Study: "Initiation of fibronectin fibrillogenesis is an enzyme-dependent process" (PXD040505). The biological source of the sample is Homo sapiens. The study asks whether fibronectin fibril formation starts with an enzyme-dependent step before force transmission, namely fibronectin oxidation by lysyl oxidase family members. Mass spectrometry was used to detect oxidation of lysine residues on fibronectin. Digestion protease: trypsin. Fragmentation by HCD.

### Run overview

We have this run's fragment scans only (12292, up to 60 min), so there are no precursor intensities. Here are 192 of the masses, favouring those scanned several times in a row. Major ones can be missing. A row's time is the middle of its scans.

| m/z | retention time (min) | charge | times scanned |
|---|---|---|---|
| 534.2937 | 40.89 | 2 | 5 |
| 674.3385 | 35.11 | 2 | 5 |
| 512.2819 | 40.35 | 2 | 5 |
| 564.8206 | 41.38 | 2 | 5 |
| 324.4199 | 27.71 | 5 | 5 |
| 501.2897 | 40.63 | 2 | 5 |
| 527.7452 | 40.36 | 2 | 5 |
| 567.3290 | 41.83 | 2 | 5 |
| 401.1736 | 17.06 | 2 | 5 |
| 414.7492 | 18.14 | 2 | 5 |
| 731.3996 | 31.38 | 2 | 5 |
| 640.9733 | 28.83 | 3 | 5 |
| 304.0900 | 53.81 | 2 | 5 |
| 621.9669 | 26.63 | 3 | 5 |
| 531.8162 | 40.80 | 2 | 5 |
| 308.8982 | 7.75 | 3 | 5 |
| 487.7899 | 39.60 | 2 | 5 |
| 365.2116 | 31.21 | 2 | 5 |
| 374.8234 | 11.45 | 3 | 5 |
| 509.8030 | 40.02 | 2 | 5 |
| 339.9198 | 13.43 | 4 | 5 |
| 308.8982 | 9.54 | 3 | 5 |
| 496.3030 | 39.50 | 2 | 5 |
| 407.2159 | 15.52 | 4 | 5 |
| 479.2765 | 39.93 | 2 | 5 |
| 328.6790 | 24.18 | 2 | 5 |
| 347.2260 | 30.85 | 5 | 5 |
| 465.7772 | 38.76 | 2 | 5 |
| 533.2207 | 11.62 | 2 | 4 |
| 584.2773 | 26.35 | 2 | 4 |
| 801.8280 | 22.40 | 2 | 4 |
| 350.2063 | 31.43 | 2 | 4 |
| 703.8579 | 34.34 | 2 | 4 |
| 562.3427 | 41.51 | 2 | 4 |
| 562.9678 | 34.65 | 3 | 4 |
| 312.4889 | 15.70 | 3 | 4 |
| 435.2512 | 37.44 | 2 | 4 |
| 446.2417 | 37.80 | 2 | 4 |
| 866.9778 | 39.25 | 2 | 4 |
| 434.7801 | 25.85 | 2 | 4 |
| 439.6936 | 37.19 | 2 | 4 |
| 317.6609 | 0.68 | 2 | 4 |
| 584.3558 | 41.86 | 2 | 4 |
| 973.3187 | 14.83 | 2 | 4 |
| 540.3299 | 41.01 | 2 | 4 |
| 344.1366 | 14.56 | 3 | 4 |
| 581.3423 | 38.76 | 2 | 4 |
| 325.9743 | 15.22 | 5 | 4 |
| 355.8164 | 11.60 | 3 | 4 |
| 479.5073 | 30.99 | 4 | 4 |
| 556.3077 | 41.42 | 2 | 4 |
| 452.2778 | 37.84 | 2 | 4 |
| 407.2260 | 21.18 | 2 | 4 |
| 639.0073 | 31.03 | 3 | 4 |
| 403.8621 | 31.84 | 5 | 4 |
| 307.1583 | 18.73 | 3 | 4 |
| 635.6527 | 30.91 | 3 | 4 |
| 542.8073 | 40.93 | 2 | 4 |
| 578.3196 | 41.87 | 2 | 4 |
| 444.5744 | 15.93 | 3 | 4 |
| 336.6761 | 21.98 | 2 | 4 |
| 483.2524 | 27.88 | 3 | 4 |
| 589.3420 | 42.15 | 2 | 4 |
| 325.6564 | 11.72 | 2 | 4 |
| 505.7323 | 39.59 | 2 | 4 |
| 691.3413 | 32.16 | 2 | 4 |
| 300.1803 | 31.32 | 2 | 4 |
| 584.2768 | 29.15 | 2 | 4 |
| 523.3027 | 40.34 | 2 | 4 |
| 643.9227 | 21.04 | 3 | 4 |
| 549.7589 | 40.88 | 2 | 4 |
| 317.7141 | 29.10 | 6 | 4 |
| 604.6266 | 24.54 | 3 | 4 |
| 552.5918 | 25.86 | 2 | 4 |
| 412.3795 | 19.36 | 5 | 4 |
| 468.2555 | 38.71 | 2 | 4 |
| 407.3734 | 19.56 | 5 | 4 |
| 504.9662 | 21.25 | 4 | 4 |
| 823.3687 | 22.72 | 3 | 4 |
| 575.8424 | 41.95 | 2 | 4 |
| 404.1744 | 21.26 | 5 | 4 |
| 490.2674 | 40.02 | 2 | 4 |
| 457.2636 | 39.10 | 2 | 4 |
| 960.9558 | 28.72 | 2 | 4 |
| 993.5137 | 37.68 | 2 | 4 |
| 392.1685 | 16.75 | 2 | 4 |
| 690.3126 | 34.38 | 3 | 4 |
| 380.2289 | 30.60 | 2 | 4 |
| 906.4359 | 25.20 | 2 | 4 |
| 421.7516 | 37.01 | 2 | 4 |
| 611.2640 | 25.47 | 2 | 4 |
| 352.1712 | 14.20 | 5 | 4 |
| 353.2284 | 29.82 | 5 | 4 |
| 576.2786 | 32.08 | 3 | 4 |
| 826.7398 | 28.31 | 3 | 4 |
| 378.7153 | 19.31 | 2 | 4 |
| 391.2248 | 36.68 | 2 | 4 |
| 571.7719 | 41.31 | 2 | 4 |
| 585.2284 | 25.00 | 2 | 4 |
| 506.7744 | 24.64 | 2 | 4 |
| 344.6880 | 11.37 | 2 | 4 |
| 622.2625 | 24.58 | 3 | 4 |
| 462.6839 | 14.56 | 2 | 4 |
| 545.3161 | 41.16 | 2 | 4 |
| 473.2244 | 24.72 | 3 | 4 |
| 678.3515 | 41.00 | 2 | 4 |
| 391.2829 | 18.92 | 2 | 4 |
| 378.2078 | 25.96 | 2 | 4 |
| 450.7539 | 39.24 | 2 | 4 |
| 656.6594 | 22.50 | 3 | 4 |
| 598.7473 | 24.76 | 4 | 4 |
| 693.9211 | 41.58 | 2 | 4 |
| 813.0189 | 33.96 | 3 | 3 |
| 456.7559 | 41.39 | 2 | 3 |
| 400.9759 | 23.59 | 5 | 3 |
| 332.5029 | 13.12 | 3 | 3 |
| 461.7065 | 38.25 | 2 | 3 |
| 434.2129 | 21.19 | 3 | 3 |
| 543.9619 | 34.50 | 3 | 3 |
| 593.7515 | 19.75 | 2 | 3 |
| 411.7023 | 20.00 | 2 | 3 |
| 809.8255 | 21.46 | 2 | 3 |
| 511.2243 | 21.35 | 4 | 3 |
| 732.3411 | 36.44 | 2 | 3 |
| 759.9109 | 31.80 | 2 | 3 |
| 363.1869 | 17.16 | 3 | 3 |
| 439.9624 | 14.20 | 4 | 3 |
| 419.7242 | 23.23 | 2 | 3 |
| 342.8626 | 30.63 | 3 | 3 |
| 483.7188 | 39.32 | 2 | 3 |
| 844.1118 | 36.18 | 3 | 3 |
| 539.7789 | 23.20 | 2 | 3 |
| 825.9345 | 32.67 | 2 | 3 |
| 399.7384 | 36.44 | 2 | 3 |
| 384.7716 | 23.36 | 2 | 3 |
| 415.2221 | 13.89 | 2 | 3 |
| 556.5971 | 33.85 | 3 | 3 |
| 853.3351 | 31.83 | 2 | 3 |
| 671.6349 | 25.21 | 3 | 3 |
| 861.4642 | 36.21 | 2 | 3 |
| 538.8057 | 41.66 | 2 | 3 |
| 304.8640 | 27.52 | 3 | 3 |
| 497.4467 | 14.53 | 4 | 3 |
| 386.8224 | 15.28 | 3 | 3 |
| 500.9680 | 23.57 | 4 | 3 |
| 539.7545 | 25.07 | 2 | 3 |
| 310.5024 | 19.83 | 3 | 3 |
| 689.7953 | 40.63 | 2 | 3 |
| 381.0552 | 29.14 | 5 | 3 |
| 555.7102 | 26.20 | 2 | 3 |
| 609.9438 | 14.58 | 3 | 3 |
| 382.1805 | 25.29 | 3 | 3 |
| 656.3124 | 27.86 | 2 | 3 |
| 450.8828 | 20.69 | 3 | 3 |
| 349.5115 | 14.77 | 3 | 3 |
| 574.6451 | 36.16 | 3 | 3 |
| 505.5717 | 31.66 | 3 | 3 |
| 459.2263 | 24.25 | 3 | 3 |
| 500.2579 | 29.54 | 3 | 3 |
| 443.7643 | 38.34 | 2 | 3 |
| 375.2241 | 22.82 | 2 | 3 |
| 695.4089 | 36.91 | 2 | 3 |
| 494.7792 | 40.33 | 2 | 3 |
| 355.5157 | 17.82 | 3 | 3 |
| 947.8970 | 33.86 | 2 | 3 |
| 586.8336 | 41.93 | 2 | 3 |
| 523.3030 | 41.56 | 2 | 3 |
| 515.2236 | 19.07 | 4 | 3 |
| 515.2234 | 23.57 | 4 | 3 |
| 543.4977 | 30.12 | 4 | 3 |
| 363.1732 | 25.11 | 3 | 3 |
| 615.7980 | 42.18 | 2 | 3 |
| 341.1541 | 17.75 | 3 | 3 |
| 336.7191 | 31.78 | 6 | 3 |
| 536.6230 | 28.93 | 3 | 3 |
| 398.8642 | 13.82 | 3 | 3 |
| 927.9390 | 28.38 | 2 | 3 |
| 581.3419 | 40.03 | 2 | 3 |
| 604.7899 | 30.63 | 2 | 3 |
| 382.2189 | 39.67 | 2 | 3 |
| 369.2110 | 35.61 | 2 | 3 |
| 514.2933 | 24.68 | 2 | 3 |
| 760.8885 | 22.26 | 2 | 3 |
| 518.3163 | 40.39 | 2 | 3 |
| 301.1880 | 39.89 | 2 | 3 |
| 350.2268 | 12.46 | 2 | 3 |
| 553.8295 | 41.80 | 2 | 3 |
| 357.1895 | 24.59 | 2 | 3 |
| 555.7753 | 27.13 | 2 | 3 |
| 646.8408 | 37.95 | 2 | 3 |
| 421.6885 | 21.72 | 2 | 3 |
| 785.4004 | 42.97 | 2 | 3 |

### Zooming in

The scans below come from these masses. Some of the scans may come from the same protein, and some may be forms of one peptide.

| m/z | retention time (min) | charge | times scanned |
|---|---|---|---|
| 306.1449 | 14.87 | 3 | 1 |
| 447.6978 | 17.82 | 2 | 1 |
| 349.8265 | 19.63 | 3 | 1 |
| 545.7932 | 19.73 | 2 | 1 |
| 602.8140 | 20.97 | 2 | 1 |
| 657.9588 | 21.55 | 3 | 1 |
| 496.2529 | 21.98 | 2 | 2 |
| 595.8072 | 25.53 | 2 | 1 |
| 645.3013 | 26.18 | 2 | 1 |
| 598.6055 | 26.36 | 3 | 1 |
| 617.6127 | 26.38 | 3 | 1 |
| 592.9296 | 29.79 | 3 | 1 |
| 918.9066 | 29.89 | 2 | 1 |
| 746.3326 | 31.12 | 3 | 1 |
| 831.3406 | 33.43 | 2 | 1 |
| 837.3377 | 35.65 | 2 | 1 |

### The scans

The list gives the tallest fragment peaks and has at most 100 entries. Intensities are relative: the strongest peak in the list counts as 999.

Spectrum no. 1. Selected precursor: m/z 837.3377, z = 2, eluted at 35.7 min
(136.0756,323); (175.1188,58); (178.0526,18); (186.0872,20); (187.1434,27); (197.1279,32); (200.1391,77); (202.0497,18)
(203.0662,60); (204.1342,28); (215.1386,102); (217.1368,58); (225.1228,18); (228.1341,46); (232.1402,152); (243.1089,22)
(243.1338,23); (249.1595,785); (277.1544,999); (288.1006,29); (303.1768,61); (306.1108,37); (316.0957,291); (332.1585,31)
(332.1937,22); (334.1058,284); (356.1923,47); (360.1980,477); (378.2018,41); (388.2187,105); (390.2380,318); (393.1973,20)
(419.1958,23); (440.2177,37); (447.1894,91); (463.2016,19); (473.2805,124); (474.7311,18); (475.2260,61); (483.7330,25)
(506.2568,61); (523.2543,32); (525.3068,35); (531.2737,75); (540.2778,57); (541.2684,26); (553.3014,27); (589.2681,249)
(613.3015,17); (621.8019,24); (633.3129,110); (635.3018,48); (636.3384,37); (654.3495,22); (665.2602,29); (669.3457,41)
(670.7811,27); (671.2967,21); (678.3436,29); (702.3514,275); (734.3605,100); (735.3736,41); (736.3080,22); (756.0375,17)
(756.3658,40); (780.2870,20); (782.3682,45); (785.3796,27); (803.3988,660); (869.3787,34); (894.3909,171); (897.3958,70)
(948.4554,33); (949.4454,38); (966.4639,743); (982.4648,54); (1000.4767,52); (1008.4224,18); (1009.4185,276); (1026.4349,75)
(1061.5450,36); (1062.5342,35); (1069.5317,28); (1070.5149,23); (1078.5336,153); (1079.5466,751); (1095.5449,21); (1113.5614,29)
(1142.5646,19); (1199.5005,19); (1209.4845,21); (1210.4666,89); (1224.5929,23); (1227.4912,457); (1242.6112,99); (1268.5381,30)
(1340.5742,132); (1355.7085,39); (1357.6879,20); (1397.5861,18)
Explained peaks:
y1: 175.1188
internal-GAG: 186.0872
b2: 203.0662
y2: 232.1402
y3: 303.1768
a3: 306.1108
b3-H2O: 316.0957
b3: 334.1058
y4: 360.1980
a4: 419.1958
b4: 447.1894
internal-MIW(+31.99): 463.2016
y5: 473.2805
y6: 633.3129
b5: 665.2602
y7: 734.3605
y12++: 736.3080
b6: 780.2870
y8: 894.3909
y9: 1009.4185
y10-H2O: 1209.4845
y10-NH3: 1210.4666
y10: 1227.4912
y11: 1340.5742
Candidate peptides:
#1 DSMIW(+31.99)DC(+57.02)TC(+57.02)IGAGR (confidence 90%)

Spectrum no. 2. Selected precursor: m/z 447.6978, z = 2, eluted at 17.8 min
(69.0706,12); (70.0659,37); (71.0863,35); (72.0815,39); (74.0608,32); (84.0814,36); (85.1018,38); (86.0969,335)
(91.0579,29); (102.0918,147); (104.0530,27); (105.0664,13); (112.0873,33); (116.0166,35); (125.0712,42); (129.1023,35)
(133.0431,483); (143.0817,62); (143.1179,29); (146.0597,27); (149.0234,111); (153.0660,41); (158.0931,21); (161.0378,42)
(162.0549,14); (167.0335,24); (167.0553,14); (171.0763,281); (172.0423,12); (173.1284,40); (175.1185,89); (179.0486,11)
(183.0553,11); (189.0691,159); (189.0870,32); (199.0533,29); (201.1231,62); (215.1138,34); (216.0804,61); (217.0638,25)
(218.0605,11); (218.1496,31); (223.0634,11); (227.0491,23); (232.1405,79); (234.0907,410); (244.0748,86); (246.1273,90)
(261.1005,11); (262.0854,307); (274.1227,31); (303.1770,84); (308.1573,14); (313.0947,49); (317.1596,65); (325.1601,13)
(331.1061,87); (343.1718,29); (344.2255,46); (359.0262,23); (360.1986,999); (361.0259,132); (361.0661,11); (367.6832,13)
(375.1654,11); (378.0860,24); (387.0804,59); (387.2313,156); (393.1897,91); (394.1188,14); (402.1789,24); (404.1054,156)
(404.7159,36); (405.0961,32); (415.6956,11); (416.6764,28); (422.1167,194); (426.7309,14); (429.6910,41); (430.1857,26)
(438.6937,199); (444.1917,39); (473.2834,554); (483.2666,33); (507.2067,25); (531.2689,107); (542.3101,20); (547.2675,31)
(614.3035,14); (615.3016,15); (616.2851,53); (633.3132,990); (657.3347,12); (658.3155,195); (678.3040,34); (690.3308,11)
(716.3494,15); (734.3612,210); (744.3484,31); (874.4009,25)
Compared with scan 1, this peptide measures about 779.28 Da lighter. Recurring here: scan 1's y1, y2, y3, y4, y5, y6 and y7.
Explained peaks:
T immonium: 74.0608
L/I immonium: 86.0969
R-NH3 immonium: 112.0873
a1: 133.0431
y1-NH3: 158.0931
y1: 175.1185
y2-NH3: 215.1138
y2: 232.1405
a2: 234.0907
b2-H2O: 244.0748
internal-C(+57.02)I-CO: 246.1273
b2: 262.0854
internal-C(+57.02)I: 274.1227
y3: 303.1770
y6++: 317.1596
y4-NH3: 343.1718
y4: 360.1986
y7++: 367.6832
a3: 394.1188
internal-C(+57.02)IGA: 402.1789
b3-H2O: 404.1054
b3: 422.1167
parent-H2O++: 438.6937
y5: 473.2834
y6-NH3: 616.2851
y6: 633.3132
y7-H2O: 716.3494
y7: 734.3612
Candidate peptides:
#1 C(+57.02)TC(+57.02)IGAGR (confidence 99%)

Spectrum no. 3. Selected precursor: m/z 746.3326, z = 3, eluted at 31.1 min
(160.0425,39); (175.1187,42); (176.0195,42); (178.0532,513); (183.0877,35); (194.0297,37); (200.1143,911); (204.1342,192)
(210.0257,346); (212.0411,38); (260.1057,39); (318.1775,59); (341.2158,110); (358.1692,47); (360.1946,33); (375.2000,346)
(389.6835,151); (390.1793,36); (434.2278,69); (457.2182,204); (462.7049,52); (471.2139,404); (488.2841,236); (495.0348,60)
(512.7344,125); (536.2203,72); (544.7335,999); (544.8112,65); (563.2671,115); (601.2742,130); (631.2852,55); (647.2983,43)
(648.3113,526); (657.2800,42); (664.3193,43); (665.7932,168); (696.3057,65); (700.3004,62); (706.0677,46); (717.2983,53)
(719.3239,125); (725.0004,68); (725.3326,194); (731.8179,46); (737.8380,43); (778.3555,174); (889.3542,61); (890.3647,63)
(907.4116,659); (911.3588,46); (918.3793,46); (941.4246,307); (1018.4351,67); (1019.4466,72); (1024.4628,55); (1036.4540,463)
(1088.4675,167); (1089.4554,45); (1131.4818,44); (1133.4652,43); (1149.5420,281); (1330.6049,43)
Explained peaks:
b1: 200.1143
y2: 204.1342
internal-C(+57.02)V: 260.1057
y3: 318.1775
y4-NH3: 358.1692
y4: 375.2000
b7++: 389.6835
b3: 434.2278
b8-NH3++: 462.7049
b8++: 471.2139
y5: 488.2841
b9-NH3++: 536.2203
b9++: 544.7335
b4: 563.2671
b10++: 601.2742
y6-NH3: 631.2852
b5-NH3: 647.2983
y6: 648.3113
b11-NH3++: 657.2800
b5: 664.3193
b11++: 665.7932
parent-CH4SO+++: 725.0004
b7: 778.3555
y8: 907.4116
b8: 941.4246
y9-H2O: 1018.4351
y18++: 1019.4466
b9-CH4SO: 1024.4628
y9: 1036.4540
b9: 1088.4675
y10: 1149.5420
Candidate peptides:
#1 (+43.01)-RPHETGGYM(+15.99)LEC(+57.02)VC(+57.02)LGNGK (confidence 85%)

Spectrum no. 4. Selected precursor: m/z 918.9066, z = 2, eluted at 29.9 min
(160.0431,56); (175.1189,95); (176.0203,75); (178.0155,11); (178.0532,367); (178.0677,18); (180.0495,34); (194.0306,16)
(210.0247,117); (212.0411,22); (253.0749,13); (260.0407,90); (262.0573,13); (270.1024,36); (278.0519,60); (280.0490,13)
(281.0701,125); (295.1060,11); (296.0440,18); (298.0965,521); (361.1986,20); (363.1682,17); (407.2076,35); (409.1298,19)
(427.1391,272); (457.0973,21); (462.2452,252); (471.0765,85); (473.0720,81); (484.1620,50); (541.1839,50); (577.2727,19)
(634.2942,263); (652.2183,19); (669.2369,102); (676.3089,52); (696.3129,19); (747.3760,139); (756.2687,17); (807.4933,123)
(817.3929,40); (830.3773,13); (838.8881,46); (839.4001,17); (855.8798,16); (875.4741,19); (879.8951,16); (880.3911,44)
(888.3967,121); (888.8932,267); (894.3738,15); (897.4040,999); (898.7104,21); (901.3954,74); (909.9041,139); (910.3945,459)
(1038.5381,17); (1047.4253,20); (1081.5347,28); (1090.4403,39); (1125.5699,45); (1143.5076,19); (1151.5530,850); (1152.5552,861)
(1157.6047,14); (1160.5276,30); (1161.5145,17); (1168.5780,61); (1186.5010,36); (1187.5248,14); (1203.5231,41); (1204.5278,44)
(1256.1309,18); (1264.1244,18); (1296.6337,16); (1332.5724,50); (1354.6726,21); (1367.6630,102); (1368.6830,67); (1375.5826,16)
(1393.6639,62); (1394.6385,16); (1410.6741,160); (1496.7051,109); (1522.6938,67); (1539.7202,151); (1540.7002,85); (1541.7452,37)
Explained peaks:
y1: 175.1189
a2: 270.1024
b2: 298.0965
y2: 361.1986
b3-H2O: 409.1298
b3: 427.1391
y3: 462.2452
b4: 484.1620
b5: 541.1839
y4: 577.2727
y5: 634.2942
b6-NH3: 652.2183
b6: 669.2369
y6: 747.3760
b7: 756.2687
y14-NH3++: 830.3773
y14++: 838.8881
parent-H2O++: 909.9041
parent-NH3++: 910.3945
y8: 1081.5347
b9: 1090.4403
y9-NH3: 1151.5530
y9-NH3 iso1: 1152.5552
y9: 1168.5780
b10-NH3: 1186.5010
b10: 1203.5231
b10 iso1: 1204.5278
y10: 1296.6337
b12: 1375.5826
y12-NH3: 1393.6639
y12: 1410.6741
y13-NH3: 1522.6938
y13: 1539.7202
Candidate peptides:
#1 C(+57.02)HEGGQSYK(+43.01)IGDTWR (confidence 55%)

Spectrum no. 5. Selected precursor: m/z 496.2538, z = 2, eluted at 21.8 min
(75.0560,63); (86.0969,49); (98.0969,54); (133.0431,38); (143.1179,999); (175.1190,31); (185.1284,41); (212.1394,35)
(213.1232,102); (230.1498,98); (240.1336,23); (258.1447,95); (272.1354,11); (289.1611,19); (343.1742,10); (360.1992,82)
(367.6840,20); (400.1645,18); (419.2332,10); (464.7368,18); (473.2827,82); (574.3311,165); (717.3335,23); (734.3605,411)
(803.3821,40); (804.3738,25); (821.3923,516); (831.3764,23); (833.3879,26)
Explained peaks:
L/I immonium: 86.0969
C(cam) immonium: 133.0431
a1: 143.1179
y1: 175.1190
internal-IA: 185.1284
a2: 230.1498
b2-H2O: 240.1336
b2: 258.1447
y2-NH3: 272.1354
y2: 289.1611
y3-NH3: 343.1742
y3: 360.1992
y6++: 367.6840
b3-H2O: 400.1645
y4: 473.2827
y5: 574.3311
y6-NH3: 717.3335
y6: 734.3605
y7-H2O: 803.3821
y7-NH3: 804.3738
y7: 821.3923
Candidate peptides:
#1 (+57.02)-ISC(+57.02)TIANR (confidence 85%)

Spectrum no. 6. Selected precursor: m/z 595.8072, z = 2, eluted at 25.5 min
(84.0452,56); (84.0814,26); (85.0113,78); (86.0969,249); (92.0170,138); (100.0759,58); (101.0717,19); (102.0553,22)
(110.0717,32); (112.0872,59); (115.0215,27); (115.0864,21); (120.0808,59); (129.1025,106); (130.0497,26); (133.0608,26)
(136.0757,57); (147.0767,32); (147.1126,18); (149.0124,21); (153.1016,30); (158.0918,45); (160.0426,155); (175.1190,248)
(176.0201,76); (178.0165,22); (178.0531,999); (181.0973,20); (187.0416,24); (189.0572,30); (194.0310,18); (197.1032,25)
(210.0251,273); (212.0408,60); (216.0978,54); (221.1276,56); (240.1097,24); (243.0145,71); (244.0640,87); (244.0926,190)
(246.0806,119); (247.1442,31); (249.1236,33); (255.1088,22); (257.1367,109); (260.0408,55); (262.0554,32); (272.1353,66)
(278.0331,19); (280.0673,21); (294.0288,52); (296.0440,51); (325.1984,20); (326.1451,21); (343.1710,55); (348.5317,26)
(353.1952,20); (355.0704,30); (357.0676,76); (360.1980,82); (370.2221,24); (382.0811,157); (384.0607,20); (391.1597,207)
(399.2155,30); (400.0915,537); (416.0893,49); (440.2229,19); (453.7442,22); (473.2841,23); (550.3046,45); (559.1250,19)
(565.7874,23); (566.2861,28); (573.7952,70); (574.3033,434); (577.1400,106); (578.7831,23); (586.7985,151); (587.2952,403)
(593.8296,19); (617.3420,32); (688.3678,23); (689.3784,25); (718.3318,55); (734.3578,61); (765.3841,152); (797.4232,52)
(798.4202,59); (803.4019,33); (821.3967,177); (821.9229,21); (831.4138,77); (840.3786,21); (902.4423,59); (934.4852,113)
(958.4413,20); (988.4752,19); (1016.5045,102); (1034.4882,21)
Relative to scan 5, the neutral mass is about 199.11 Da heavier. Shared peaks include that scan's y1, y3, y4, y6 and y7.
Explained peaks:
L/I immonium: 86.0969
R-NH3 immonium: 112.0872
y1-NH3: 158.0918
y1: 175.1190
b2-NH3: 240.1097
b2: 257.1367
y2-NH3: 272.1353
y3-NH3: 343.1710
b3-NH3: 353.1952
y3: 360.1980
b3: 370.2221
b4-NH3: 440.2229
y4: 473.2841
parent-H2O++: 586.7985
parent-NH3++: 587.2952
b6: 718.3318
y6: 734.3578
y7: 821.3967
b7: 831.4138
b8: 902.4423
y8: 934.4852
b9: 1016.5045
Candidate peptides:
#1 (+43.01)-GRISC(+57.02)TIANR (confidence 75%)

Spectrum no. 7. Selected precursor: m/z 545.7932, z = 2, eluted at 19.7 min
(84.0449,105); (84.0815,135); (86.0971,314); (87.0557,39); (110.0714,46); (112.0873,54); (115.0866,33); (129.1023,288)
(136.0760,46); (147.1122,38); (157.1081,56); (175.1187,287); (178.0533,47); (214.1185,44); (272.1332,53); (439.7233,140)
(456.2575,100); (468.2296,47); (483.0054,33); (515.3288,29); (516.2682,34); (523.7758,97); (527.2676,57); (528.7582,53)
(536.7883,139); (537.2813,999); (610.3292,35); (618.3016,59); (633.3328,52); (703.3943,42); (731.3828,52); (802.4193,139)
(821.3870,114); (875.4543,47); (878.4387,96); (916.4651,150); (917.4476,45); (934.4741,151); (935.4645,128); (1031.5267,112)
Explained peaks:
L/I immonium: 86.0971
N immonium: 87.0557
R-NH3 immonium: 112.0873
y1-H2O: 157.1081
y1: 175.1187
y2-NH3: 272.1332
y4-NH3: 456.2575
parent-H2O++: 536.7883
parent-NH3++: 537.2813
b5: 618.3016
a6: 703.3943
b6: 731.3828
b7: 802.4193
y7: 821.3870
b8: 916.4651
y8-NH3: 917.4476
y8: 934.4741
Candidate peptides:
#1 RISC(+57.02)TIANR (confidence 99%)

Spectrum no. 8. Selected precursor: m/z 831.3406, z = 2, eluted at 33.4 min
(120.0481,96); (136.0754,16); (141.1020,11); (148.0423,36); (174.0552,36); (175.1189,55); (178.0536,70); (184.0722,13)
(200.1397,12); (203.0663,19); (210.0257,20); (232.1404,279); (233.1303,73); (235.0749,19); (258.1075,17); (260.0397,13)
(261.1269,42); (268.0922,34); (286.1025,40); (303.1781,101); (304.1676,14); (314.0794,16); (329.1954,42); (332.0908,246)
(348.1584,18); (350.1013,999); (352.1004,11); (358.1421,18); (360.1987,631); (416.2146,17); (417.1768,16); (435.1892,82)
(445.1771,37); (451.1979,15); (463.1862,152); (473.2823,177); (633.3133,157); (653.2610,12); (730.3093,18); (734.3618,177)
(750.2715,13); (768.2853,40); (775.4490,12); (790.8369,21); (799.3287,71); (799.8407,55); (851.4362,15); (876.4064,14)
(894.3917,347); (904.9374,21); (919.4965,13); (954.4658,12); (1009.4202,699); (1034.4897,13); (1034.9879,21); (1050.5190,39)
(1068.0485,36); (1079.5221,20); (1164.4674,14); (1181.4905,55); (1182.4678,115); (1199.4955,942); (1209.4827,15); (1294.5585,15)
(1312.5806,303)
Against scan 1, this peptide measures about 11.99 Da lighter. Shared peaks include scan 1's y2, y3, y4, y5, y6, y7, y8 and y9. Moved by the same mass, divided by the ion's charge: scan 1's b5 to 653.2610, b6 to 768.2853, y12++ to 730.3093.
Explained peaks:
y1: 175.1189
b2: 203.0663
y2: 232.1404
internal-M(+15.99)I-CO: 233.1303
internal-SM(+15.99): 235.0749
internal-M(+15.99)I: 261.1269
b3-CH4SO: 286.1025
y3: 303.1781
internal-IW(+3.99): 304.1676
b3-H2O: 332.0908
internal-SM(+15.99)I: 348.1584
b3: 350.1013
y4: 360.1987
a4: 435.1892
b4-H2O: 445.1771
internal-M(+15.99)IW(+3.99): 451.1979
b4: 463.1862
y5: 473.2823
y6: 633.3133
b5: 653.2610
y12++: 730.3093
y7: 734.3618
b6-H2O: 750.2715
b6: 768.2853
y8: 894.3917
y9: 1009.4202
y10-H2O: 1181.4905
y10-NH3: 1182.4678
y10: 1199.4955
y11-H2O: 1294.5585
y11: 1312.5806
Candidate peptides:
#1 DSM(+15.99)IW(+3.99)DC(+57.02)TC(+57.02)IGAGR (confidence 90%)

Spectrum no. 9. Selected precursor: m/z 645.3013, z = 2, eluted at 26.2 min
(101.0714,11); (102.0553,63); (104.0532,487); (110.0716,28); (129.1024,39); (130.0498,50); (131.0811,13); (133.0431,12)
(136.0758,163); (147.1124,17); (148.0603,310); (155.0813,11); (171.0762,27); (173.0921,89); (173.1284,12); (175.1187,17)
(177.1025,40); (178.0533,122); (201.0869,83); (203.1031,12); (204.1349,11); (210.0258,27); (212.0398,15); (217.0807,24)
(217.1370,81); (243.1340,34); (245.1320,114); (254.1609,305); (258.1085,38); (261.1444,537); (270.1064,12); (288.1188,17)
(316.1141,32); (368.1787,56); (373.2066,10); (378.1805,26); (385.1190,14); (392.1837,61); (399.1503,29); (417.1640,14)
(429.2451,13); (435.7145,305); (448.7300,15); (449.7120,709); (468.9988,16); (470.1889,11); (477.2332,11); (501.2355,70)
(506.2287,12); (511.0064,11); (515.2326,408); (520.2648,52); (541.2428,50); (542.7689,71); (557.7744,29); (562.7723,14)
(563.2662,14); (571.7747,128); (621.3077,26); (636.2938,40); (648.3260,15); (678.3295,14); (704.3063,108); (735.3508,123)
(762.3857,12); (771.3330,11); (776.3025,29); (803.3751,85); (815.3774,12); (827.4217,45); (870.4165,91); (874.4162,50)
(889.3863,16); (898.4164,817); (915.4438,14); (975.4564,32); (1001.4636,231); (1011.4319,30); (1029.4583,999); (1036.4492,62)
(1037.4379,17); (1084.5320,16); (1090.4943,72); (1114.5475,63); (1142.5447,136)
Explained peaks:
E immonium: 102.0553
M immonium: 104.0532
H immonium: 110.0716
y1-H2O: 130.0498
Y immonium: 136.0758
y1: 148.0603
internal-ML-CO: 217.1370
y2-H2O: 243.1340
internal-ML: 245.1320
b2: 254.1609
y2: 261.1444
internal-ETG-H2O: 270.1064
internal-ETG: 288.1188
b7++: 368.1787
b3-H2O: 373.2066
y3: 392.1837
b8++: 449.7120
b9-H2O++: 506.2287
b9++: 515.2326
b4: 520.2648
b10-H2O++: 562.7723
b10-NH3++: 563.2662
b10++: 571.7747
b5: 621.3077
parent-H2O++: 636.2938
b6: 678.3295
b7: 735.3508
a8: 870.4165
b8: 898.4164
a9: 1001.4636
b9-H2O: 1011.4319
b9: 1029.4583
y9: 1036.4492
a10: 1114.5475
b10: 1142.5447
Candidate peptides:
#1 RPHETGGYMLE (confidence 99%)

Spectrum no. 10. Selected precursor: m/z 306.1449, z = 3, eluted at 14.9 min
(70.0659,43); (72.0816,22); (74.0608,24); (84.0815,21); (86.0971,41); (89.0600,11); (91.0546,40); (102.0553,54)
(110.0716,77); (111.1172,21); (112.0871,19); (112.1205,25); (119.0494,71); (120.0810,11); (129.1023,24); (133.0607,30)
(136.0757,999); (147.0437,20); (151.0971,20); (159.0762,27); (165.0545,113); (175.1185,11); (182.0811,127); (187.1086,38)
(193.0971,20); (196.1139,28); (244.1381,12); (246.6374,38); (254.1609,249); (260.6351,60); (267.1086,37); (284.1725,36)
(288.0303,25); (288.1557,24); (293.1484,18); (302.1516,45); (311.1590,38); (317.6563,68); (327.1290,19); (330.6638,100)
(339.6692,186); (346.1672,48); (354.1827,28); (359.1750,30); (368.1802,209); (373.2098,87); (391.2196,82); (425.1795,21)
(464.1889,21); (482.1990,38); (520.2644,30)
Relative to scan 9, this peptide measures about 373.18 Da lighter. Shared peaks include scan 9's b2, b4 and b7++.
Explained peaks:
P immonium: 70.0659
T immonium: 74.0608
E immonium: 102.0553
H immonium: 110.0716
R-NH3 immonium: 112.0871
Y immonium: 136.0757
internal-TG: 159.0762
y1: 182.0811
b3-H2O++: 187.1086
b3++: 196.1139
b2: 254.1609
b4++: 260.6351
internal-HE: 267.1086
b5-H2O++: 302.1516
b5++: 311.1590
b6-H2O++: 330.6638
b6++: 339.6692
b7-H2O++: 359.1750
b7++: 368.1802
b3-H2O: 373.2098
b3: 391.2196
internal-HETG: 425.1795
b4: 520.2644
Candidate peptides:
#1 RPHETGGY (confidence 90%)

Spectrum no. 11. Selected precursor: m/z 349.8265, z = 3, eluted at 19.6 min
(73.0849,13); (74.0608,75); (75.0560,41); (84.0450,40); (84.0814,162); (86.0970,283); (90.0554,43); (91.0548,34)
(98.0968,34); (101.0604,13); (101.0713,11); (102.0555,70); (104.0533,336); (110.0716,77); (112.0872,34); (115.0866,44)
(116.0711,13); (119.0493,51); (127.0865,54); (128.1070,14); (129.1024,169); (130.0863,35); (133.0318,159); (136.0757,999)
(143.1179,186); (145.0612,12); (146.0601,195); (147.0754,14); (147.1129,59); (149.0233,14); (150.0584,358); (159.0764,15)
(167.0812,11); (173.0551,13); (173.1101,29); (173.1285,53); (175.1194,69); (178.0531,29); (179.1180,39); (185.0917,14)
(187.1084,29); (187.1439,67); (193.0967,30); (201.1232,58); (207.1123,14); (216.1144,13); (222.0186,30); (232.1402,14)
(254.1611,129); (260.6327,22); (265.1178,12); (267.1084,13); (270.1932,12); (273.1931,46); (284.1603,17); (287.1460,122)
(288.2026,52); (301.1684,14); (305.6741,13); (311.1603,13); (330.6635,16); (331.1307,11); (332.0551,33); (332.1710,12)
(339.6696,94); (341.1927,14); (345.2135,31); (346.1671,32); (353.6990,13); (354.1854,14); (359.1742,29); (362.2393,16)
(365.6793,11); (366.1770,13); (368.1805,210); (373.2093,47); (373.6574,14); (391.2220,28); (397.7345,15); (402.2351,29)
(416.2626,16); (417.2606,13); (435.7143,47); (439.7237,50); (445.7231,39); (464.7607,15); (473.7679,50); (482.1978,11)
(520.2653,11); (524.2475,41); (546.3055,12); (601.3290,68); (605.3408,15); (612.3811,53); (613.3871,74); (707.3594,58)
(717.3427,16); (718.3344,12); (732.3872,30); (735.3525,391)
Against scan 10, this peptide measures about 131.04 Da heavier. Recurring here: that scan's b2, b3, b4, b4++, b5++, b6++ and b7++.
Explained peaks:
T immonium: 74.0608
E-H2O immonium: 84.0450
E immonium: 102.0555
M immonium: 104.0533
H immonium: 110.0716
R-NH3 immonium: 112.0872
Y immonium: 136.0757
y1: 150.0584
internal-TG: 159.0764
b3-H2O++: 187.1084
b2: 254.1611
b4++: 260.6327
internal-HE: 267.1084
b5++: 311.1603
b6-H2O++: 330.6635
b6++: 339.6696
b7-H2O++: 359.1742
b7++: 368.1805
b3-H2O: 373.2093
b3: 391.2220
b4: 520.2653
a7: 707.3594
b7-H2O: 717.3427
b7-NH3: 718.3344
b7: 735.3525
Candidate peptides:
#1 RPHETGGYM (confidence 99%)

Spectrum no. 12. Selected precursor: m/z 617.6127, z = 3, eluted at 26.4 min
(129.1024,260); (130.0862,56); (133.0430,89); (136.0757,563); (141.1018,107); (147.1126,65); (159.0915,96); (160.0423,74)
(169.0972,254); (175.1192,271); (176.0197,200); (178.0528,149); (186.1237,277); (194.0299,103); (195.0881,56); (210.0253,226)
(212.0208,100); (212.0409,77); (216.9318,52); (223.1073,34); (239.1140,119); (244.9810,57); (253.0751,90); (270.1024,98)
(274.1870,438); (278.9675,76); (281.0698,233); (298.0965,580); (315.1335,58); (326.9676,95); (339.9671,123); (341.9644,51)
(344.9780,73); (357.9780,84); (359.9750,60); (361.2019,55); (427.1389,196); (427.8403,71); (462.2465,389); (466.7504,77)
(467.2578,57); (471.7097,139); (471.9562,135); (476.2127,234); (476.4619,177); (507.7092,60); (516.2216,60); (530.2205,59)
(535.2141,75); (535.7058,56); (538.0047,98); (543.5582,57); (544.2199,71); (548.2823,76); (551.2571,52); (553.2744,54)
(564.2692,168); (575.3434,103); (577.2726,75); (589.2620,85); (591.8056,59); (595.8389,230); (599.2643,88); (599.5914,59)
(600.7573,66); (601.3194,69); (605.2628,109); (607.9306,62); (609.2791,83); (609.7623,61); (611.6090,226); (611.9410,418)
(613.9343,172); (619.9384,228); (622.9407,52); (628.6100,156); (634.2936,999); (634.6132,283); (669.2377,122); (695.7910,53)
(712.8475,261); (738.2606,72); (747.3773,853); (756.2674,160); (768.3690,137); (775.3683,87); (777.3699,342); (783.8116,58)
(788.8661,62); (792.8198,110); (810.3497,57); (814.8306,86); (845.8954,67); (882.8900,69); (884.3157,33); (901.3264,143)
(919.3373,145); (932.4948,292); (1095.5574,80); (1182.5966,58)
Explained peaks:
a1: 133.0430
Y immonium: 136.0757
W immonium: 159.0915
y1: 175.1192
a2: 270.1024
b2: 298.0965
y2: 361.2019
b3: 427.1389
y3: 462.2465
y7++: 466.7504
b9-NH3++: 544.2199
y8++: 548.2823
y14+++: 564.2692
y4: 577.2726
y9++: 591.8056
b10-NH3++: 600.7573
b10++: 609.2791
parent-H2O+++: 611.6090
parent-NH3+++: 611.9410
y5: 634.2936
b6: 669.2377
y12++: 712.8475
b7-H2O: 738.2606
y6: 747.3773
b7: 756.2674
y13-H2O++: 768.3690
y13++: 777.3699
y14++: 845.8954
b8-H2O: 901.3264
b8: 919.3373
y7: 932.4948
y8: 1095.5574
y9: 1182.5966
Candidate peptides:
#1 C(+57.02)HEGGQSYK(+57.02)IGDTWR (confidence 90%)

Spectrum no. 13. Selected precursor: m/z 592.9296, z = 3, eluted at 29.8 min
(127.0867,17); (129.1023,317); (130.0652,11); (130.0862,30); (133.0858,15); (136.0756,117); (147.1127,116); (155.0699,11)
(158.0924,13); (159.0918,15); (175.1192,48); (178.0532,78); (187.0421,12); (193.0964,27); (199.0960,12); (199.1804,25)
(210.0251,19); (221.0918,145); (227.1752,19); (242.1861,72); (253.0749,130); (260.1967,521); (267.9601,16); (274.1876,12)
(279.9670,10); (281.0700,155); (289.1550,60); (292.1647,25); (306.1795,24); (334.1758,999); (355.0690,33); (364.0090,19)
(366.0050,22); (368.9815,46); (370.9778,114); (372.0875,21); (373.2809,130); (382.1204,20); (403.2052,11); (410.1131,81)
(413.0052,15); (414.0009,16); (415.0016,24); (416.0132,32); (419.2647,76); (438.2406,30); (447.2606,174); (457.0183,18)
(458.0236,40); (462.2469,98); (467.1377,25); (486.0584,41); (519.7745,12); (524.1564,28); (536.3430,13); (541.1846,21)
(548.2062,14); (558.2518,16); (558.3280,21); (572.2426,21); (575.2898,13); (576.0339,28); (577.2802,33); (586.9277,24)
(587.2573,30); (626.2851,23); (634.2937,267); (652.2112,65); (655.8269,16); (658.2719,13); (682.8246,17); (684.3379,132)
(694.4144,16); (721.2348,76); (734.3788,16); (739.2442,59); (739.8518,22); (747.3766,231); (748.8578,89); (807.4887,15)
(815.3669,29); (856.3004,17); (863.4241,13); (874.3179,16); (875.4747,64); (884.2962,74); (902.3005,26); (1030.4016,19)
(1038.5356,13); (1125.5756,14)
Relative to scan 12, this peptide measures about 74.05 Da lighter. Recurring here: that scan's y1, y3, y4, y5 and y6. Moved by the same mass, divided by the ion's charge: scan 12's b10++ to 572.2426.
Explained peaks:
Y immonium: 136.0756
y1-NH3: 158.0924
W immonium: 159.0918
y1: 175.1192
a2: 253.0749
b2: 281.0700
a3: 382.1204
b3: 410.1131
y7++: 438.2406
y3: 462.2469
b4: 467.1377
y8++: 519.7745
b5: 524.1564
b10++: 572.2426
y4: 577.2802
parent-H2O+++: 586.9277
parent-NH3+++: 587.2573
y5: 634.2937
b6: 652.2112
y11++: 655.8269
b12++: 658.2719
y12++: 684.3379
b7-H2O: 721.2348
b7: 739.2442
y13-H2O++: 739.8518
y6: 747.3766
y13++: 748.8578
a8: 874.3179
y7: 875.4747
b8-H2O: 884.2962
b8: 902.3005
b9: 1030.4016
y8: 1038.5356
y9: 1125.5756
Candidate peptides:
#1 C(+39.99)HEGGQSYKIGDTWR (confidence 75%)

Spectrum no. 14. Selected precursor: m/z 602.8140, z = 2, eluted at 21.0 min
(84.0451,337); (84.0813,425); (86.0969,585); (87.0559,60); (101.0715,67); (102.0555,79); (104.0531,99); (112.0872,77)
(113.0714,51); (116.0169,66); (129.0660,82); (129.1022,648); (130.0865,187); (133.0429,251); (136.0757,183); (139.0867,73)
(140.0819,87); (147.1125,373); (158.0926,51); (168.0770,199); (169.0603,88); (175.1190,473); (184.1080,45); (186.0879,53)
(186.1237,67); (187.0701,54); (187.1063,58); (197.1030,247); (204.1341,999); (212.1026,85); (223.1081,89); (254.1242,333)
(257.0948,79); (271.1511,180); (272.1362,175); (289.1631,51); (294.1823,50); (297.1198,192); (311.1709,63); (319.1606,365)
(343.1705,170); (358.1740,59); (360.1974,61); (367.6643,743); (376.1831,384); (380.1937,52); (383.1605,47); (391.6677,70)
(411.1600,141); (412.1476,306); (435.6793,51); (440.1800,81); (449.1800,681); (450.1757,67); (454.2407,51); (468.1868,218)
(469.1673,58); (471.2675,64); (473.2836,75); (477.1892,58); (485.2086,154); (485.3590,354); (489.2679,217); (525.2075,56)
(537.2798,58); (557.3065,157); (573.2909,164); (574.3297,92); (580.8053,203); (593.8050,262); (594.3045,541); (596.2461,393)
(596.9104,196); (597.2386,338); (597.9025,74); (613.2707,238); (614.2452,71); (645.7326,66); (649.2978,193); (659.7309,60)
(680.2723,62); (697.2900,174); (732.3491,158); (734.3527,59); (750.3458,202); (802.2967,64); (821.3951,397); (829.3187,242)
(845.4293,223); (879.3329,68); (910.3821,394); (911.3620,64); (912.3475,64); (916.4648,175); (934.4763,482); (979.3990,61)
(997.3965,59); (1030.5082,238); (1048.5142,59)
Against scan 7, this peptide measures about 114.04 Da heavier. The peaks in common include scan 7's y1, y7 and y8. Moved by the same mass: scan 7's b5 to 732.3491 (b6 here), b6 to 845.4293 (b7 here), b7 to 916.4648 (b8 here), b8 to 1030.5082 (b9 here).
Explained peaks:
L/I immonium: 86.0969
a1: 87.0559
R-NH3 immonium: 112.0872
C(cam) immonium: 133.0429
y1-NH3: 158.0926
y1: 175.1190
b2-NH3: 254.1242
b2: 271.1511
y2-NH3: 272.1362
y2: 289.1631
y3-NH3: 343.1705
y3: 360.1974
b4-NH3: 454.2407
b4: 471.2675
y4: 473.2836
y9-NH3++: 537.2798
y5-NH3: 557.3065
y5: 574.3297
parent-H2O++: 593.8050
parent-NH3++: 594.3045
b6: 732.3491
y7: 821.3951
b7: 845.4293
b8: 916.4648
y8: 934.4763
b9: 1030.5082
Candidate peptides:
#1 (+57.02)-GRISC(+57.02)TIANR (confidence 70%)

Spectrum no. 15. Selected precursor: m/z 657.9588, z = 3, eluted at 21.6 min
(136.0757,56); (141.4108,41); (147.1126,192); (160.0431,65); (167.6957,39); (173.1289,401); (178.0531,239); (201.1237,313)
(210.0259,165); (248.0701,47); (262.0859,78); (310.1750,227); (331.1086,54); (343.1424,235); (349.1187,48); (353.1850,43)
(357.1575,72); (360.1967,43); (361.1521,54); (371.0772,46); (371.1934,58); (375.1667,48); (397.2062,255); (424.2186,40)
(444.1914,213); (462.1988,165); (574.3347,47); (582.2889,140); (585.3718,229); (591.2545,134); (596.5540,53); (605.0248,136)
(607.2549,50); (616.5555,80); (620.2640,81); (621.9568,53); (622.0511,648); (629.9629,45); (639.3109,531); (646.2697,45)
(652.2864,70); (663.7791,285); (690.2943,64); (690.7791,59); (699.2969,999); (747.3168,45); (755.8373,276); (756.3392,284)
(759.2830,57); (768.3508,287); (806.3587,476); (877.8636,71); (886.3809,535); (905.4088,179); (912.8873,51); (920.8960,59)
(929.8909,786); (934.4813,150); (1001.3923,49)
Explained peaks:
Y immonium: 136.0757
y1: 147.1126
a2: 173.1289
b2: 201.1237
internal-SC(+57.02): 248.0701
internal-C(+57.02)T: 262.0859
y2: 310.1750
internal-SC(+57.02)T-H2O: 331.1086
b3-H2O: 343.1424
internal-SC(+57.02)T: 349.1187
internal-C(+57.02)TI-H2O: 357.1575
b3: 361.1521
internal-C(+57.02)TI: 375.1667
y3: 397.2062
b4-H2O: 444.1914
b4: 462.1988
y5: 582.2889
y15+++: 591.2545
y16+++: 620.2640
y6: 639.3109
parent-NH3+++: 652.2864
y11++: 663.7791
y12-H2O++: 690.2943
y12-NH3++: 690.7791
y12++: 699.2969
y13-NH3++: 747.3168
y13++: 755.8373
y13++ iso1: 756.3392
y7: 768.3508
y14++: 806.3587
y15-NH3++: 877.8636
y15++: 886.3809
y8: 905.4088
y16-H2O++: 920.8960
y16++: 929.8909
Candidate peptides:
#1 ISC(+57.02)TIANRC(+47.98)HEGGQSYK (confidence 85%)

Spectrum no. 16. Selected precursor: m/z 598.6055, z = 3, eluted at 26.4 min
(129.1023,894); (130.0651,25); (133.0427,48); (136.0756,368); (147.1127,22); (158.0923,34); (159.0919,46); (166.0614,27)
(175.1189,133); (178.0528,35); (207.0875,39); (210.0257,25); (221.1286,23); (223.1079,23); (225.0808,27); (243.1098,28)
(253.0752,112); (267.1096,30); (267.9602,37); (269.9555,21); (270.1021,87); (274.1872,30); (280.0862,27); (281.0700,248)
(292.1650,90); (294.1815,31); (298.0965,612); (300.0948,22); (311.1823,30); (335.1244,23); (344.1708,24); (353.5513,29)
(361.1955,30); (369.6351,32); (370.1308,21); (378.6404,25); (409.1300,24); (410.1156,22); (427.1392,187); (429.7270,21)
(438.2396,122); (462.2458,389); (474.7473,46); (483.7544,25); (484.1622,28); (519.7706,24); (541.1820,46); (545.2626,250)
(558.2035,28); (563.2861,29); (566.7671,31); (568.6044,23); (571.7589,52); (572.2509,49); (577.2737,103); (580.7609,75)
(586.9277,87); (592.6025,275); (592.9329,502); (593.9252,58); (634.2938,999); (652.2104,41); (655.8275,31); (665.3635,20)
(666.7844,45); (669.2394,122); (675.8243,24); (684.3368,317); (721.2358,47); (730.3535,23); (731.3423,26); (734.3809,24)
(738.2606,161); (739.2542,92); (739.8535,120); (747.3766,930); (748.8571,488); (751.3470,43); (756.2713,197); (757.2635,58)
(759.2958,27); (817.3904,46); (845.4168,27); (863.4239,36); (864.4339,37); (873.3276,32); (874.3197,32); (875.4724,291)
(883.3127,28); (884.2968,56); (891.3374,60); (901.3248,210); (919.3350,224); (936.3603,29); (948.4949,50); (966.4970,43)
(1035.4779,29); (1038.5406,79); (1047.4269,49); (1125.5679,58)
Relative to scan 12, the neutral mass is about 57.02 Da lighter. The peaks in common include scan 12's b7, b8, y1, y2, y3, y4, y5 and y6. Shifted by that mass, divided by the ion's charge: scan 12's b10++ to 580.7609, y7 to 875.4724, y7++ to 438.2396, y8 to 1038.5406, y8++ to 519.7706.
Explained peaks:
a1: 133.0427
Y immonium: 136.0756
y1-NH3: 158.0923
W immonium: 159.0919
y1: 175.1189
internal-GGQ: 243.1098
internal-HE: 267.1096
a2: 270.1021
b2-H2O: 280.0862
internal-YK: 292.1650
b2: 298.0965
b6++: 335.1244
y2-NH3: 344.1708
y2: 361.1955
b7-H2O++: 369.6351
b7-NH3++: 370.1308
b7++: 378.6404
b3-H2O: 409.1300
b3: 427.1392
y7-NH3++: 429.7270
y7++: 438.2396
y3: 462.2458
b4: 484.1622
y8++: 519.7706
b5: 541.1820
y14+++: 545.2626
y9++: 563.2861
b10-H2O++: 571.7589
b10-NH3++: 572.2509
y4: 577.2737
b10++: 580.7609
parent-H2O+++: 592.6025
parent-NH3+++: 592.9329
y5: 634.2938
b6-NH3: 652.2104
y11++: 655.8275
b12++: 666.7844
b6: 669.2394
y12-NH3++: 675.8243
y12++: 684.3368
y6-NH3: 730.3535
b7-H2O: 738.2606
y13-H2O++: 739.8535
y6: 747.3766
y13++: 748.8571
b7: 756.2713
y14++: 817.3904
y7: 875.4724
a8: 891.3374
b8-H2O: 901.3248
b8: 919.3350
y8: 1038.5406
b9: 1047.4269
y9: 1125.5679
Candidate peptides:
#1 C(+57.02)HEGGQSYKIGDTWR (confidence 99%)

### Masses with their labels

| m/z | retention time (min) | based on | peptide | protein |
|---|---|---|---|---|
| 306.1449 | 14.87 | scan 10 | RPHETGGY | FN1 |
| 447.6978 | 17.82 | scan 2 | C(+57.02)TC(+57.02)IGAGR | FN1 |
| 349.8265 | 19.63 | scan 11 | RPHETGGYM | FN1 |
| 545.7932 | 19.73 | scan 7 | RISC(+57.02)TIANR | FN1 |
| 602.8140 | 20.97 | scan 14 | (+57.02)-GRISC(+57.02)TIANR (uncertain) | FN1, if the peptide is right |
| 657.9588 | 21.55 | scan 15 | ISC(+57.02)TIANRC(+47.98)HEGGQSYK | FN1 |
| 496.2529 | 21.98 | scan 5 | (+57.02)-ISC(+57.02)TIANR | FN1 |
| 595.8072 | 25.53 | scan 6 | (+43.01)-GRISC(+57.02)TIANR (uncertain) | FN1, if the peptide is right |
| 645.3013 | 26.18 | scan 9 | RPHETGGYMLE | FN1 |
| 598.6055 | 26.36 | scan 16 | C(+57.02)HEGGQSYKIGDTWR | FN1 |
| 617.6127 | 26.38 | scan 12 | C(+57.02)HEGGQSYK(+57.02)IGDTWR | FN1 |
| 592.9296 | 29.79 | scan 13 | C(+39.99)HEGGQSYKIGDTWR (uncertain) | FN1, if the peptide is right |
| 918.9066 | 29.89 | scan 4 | C(+57.02)HEGGQSYK(+43.01)IGDTWR (uncertain) | FN1, if the peptide is right |
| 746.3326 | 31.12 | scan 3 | (+43.01)-RPHETGGYM(+15.99)LEC(+57.02)VC(+57.02)LGNGK | FN1 |
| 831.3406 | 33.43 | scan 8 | DSM(+15.99)IW(+3.99)DC(+57.02)TC(+57.02)IGAGR | FN1 |
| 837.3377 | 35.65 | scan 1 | DSMIW(+31.99)DC(+57.02)TC(+57.02)IGAGR | FN1 |

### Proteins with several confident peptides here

- Scans 1, 2, 3, 5, 7, 8, 9, 10, 11, 12, 15 and 16: 10 peptides of Fibronectin (FN1, P02751). These scans cover residues 117-130 and 132-174 of its 2477 residues. Scans 4, 6, 13 and 14 may belong here too.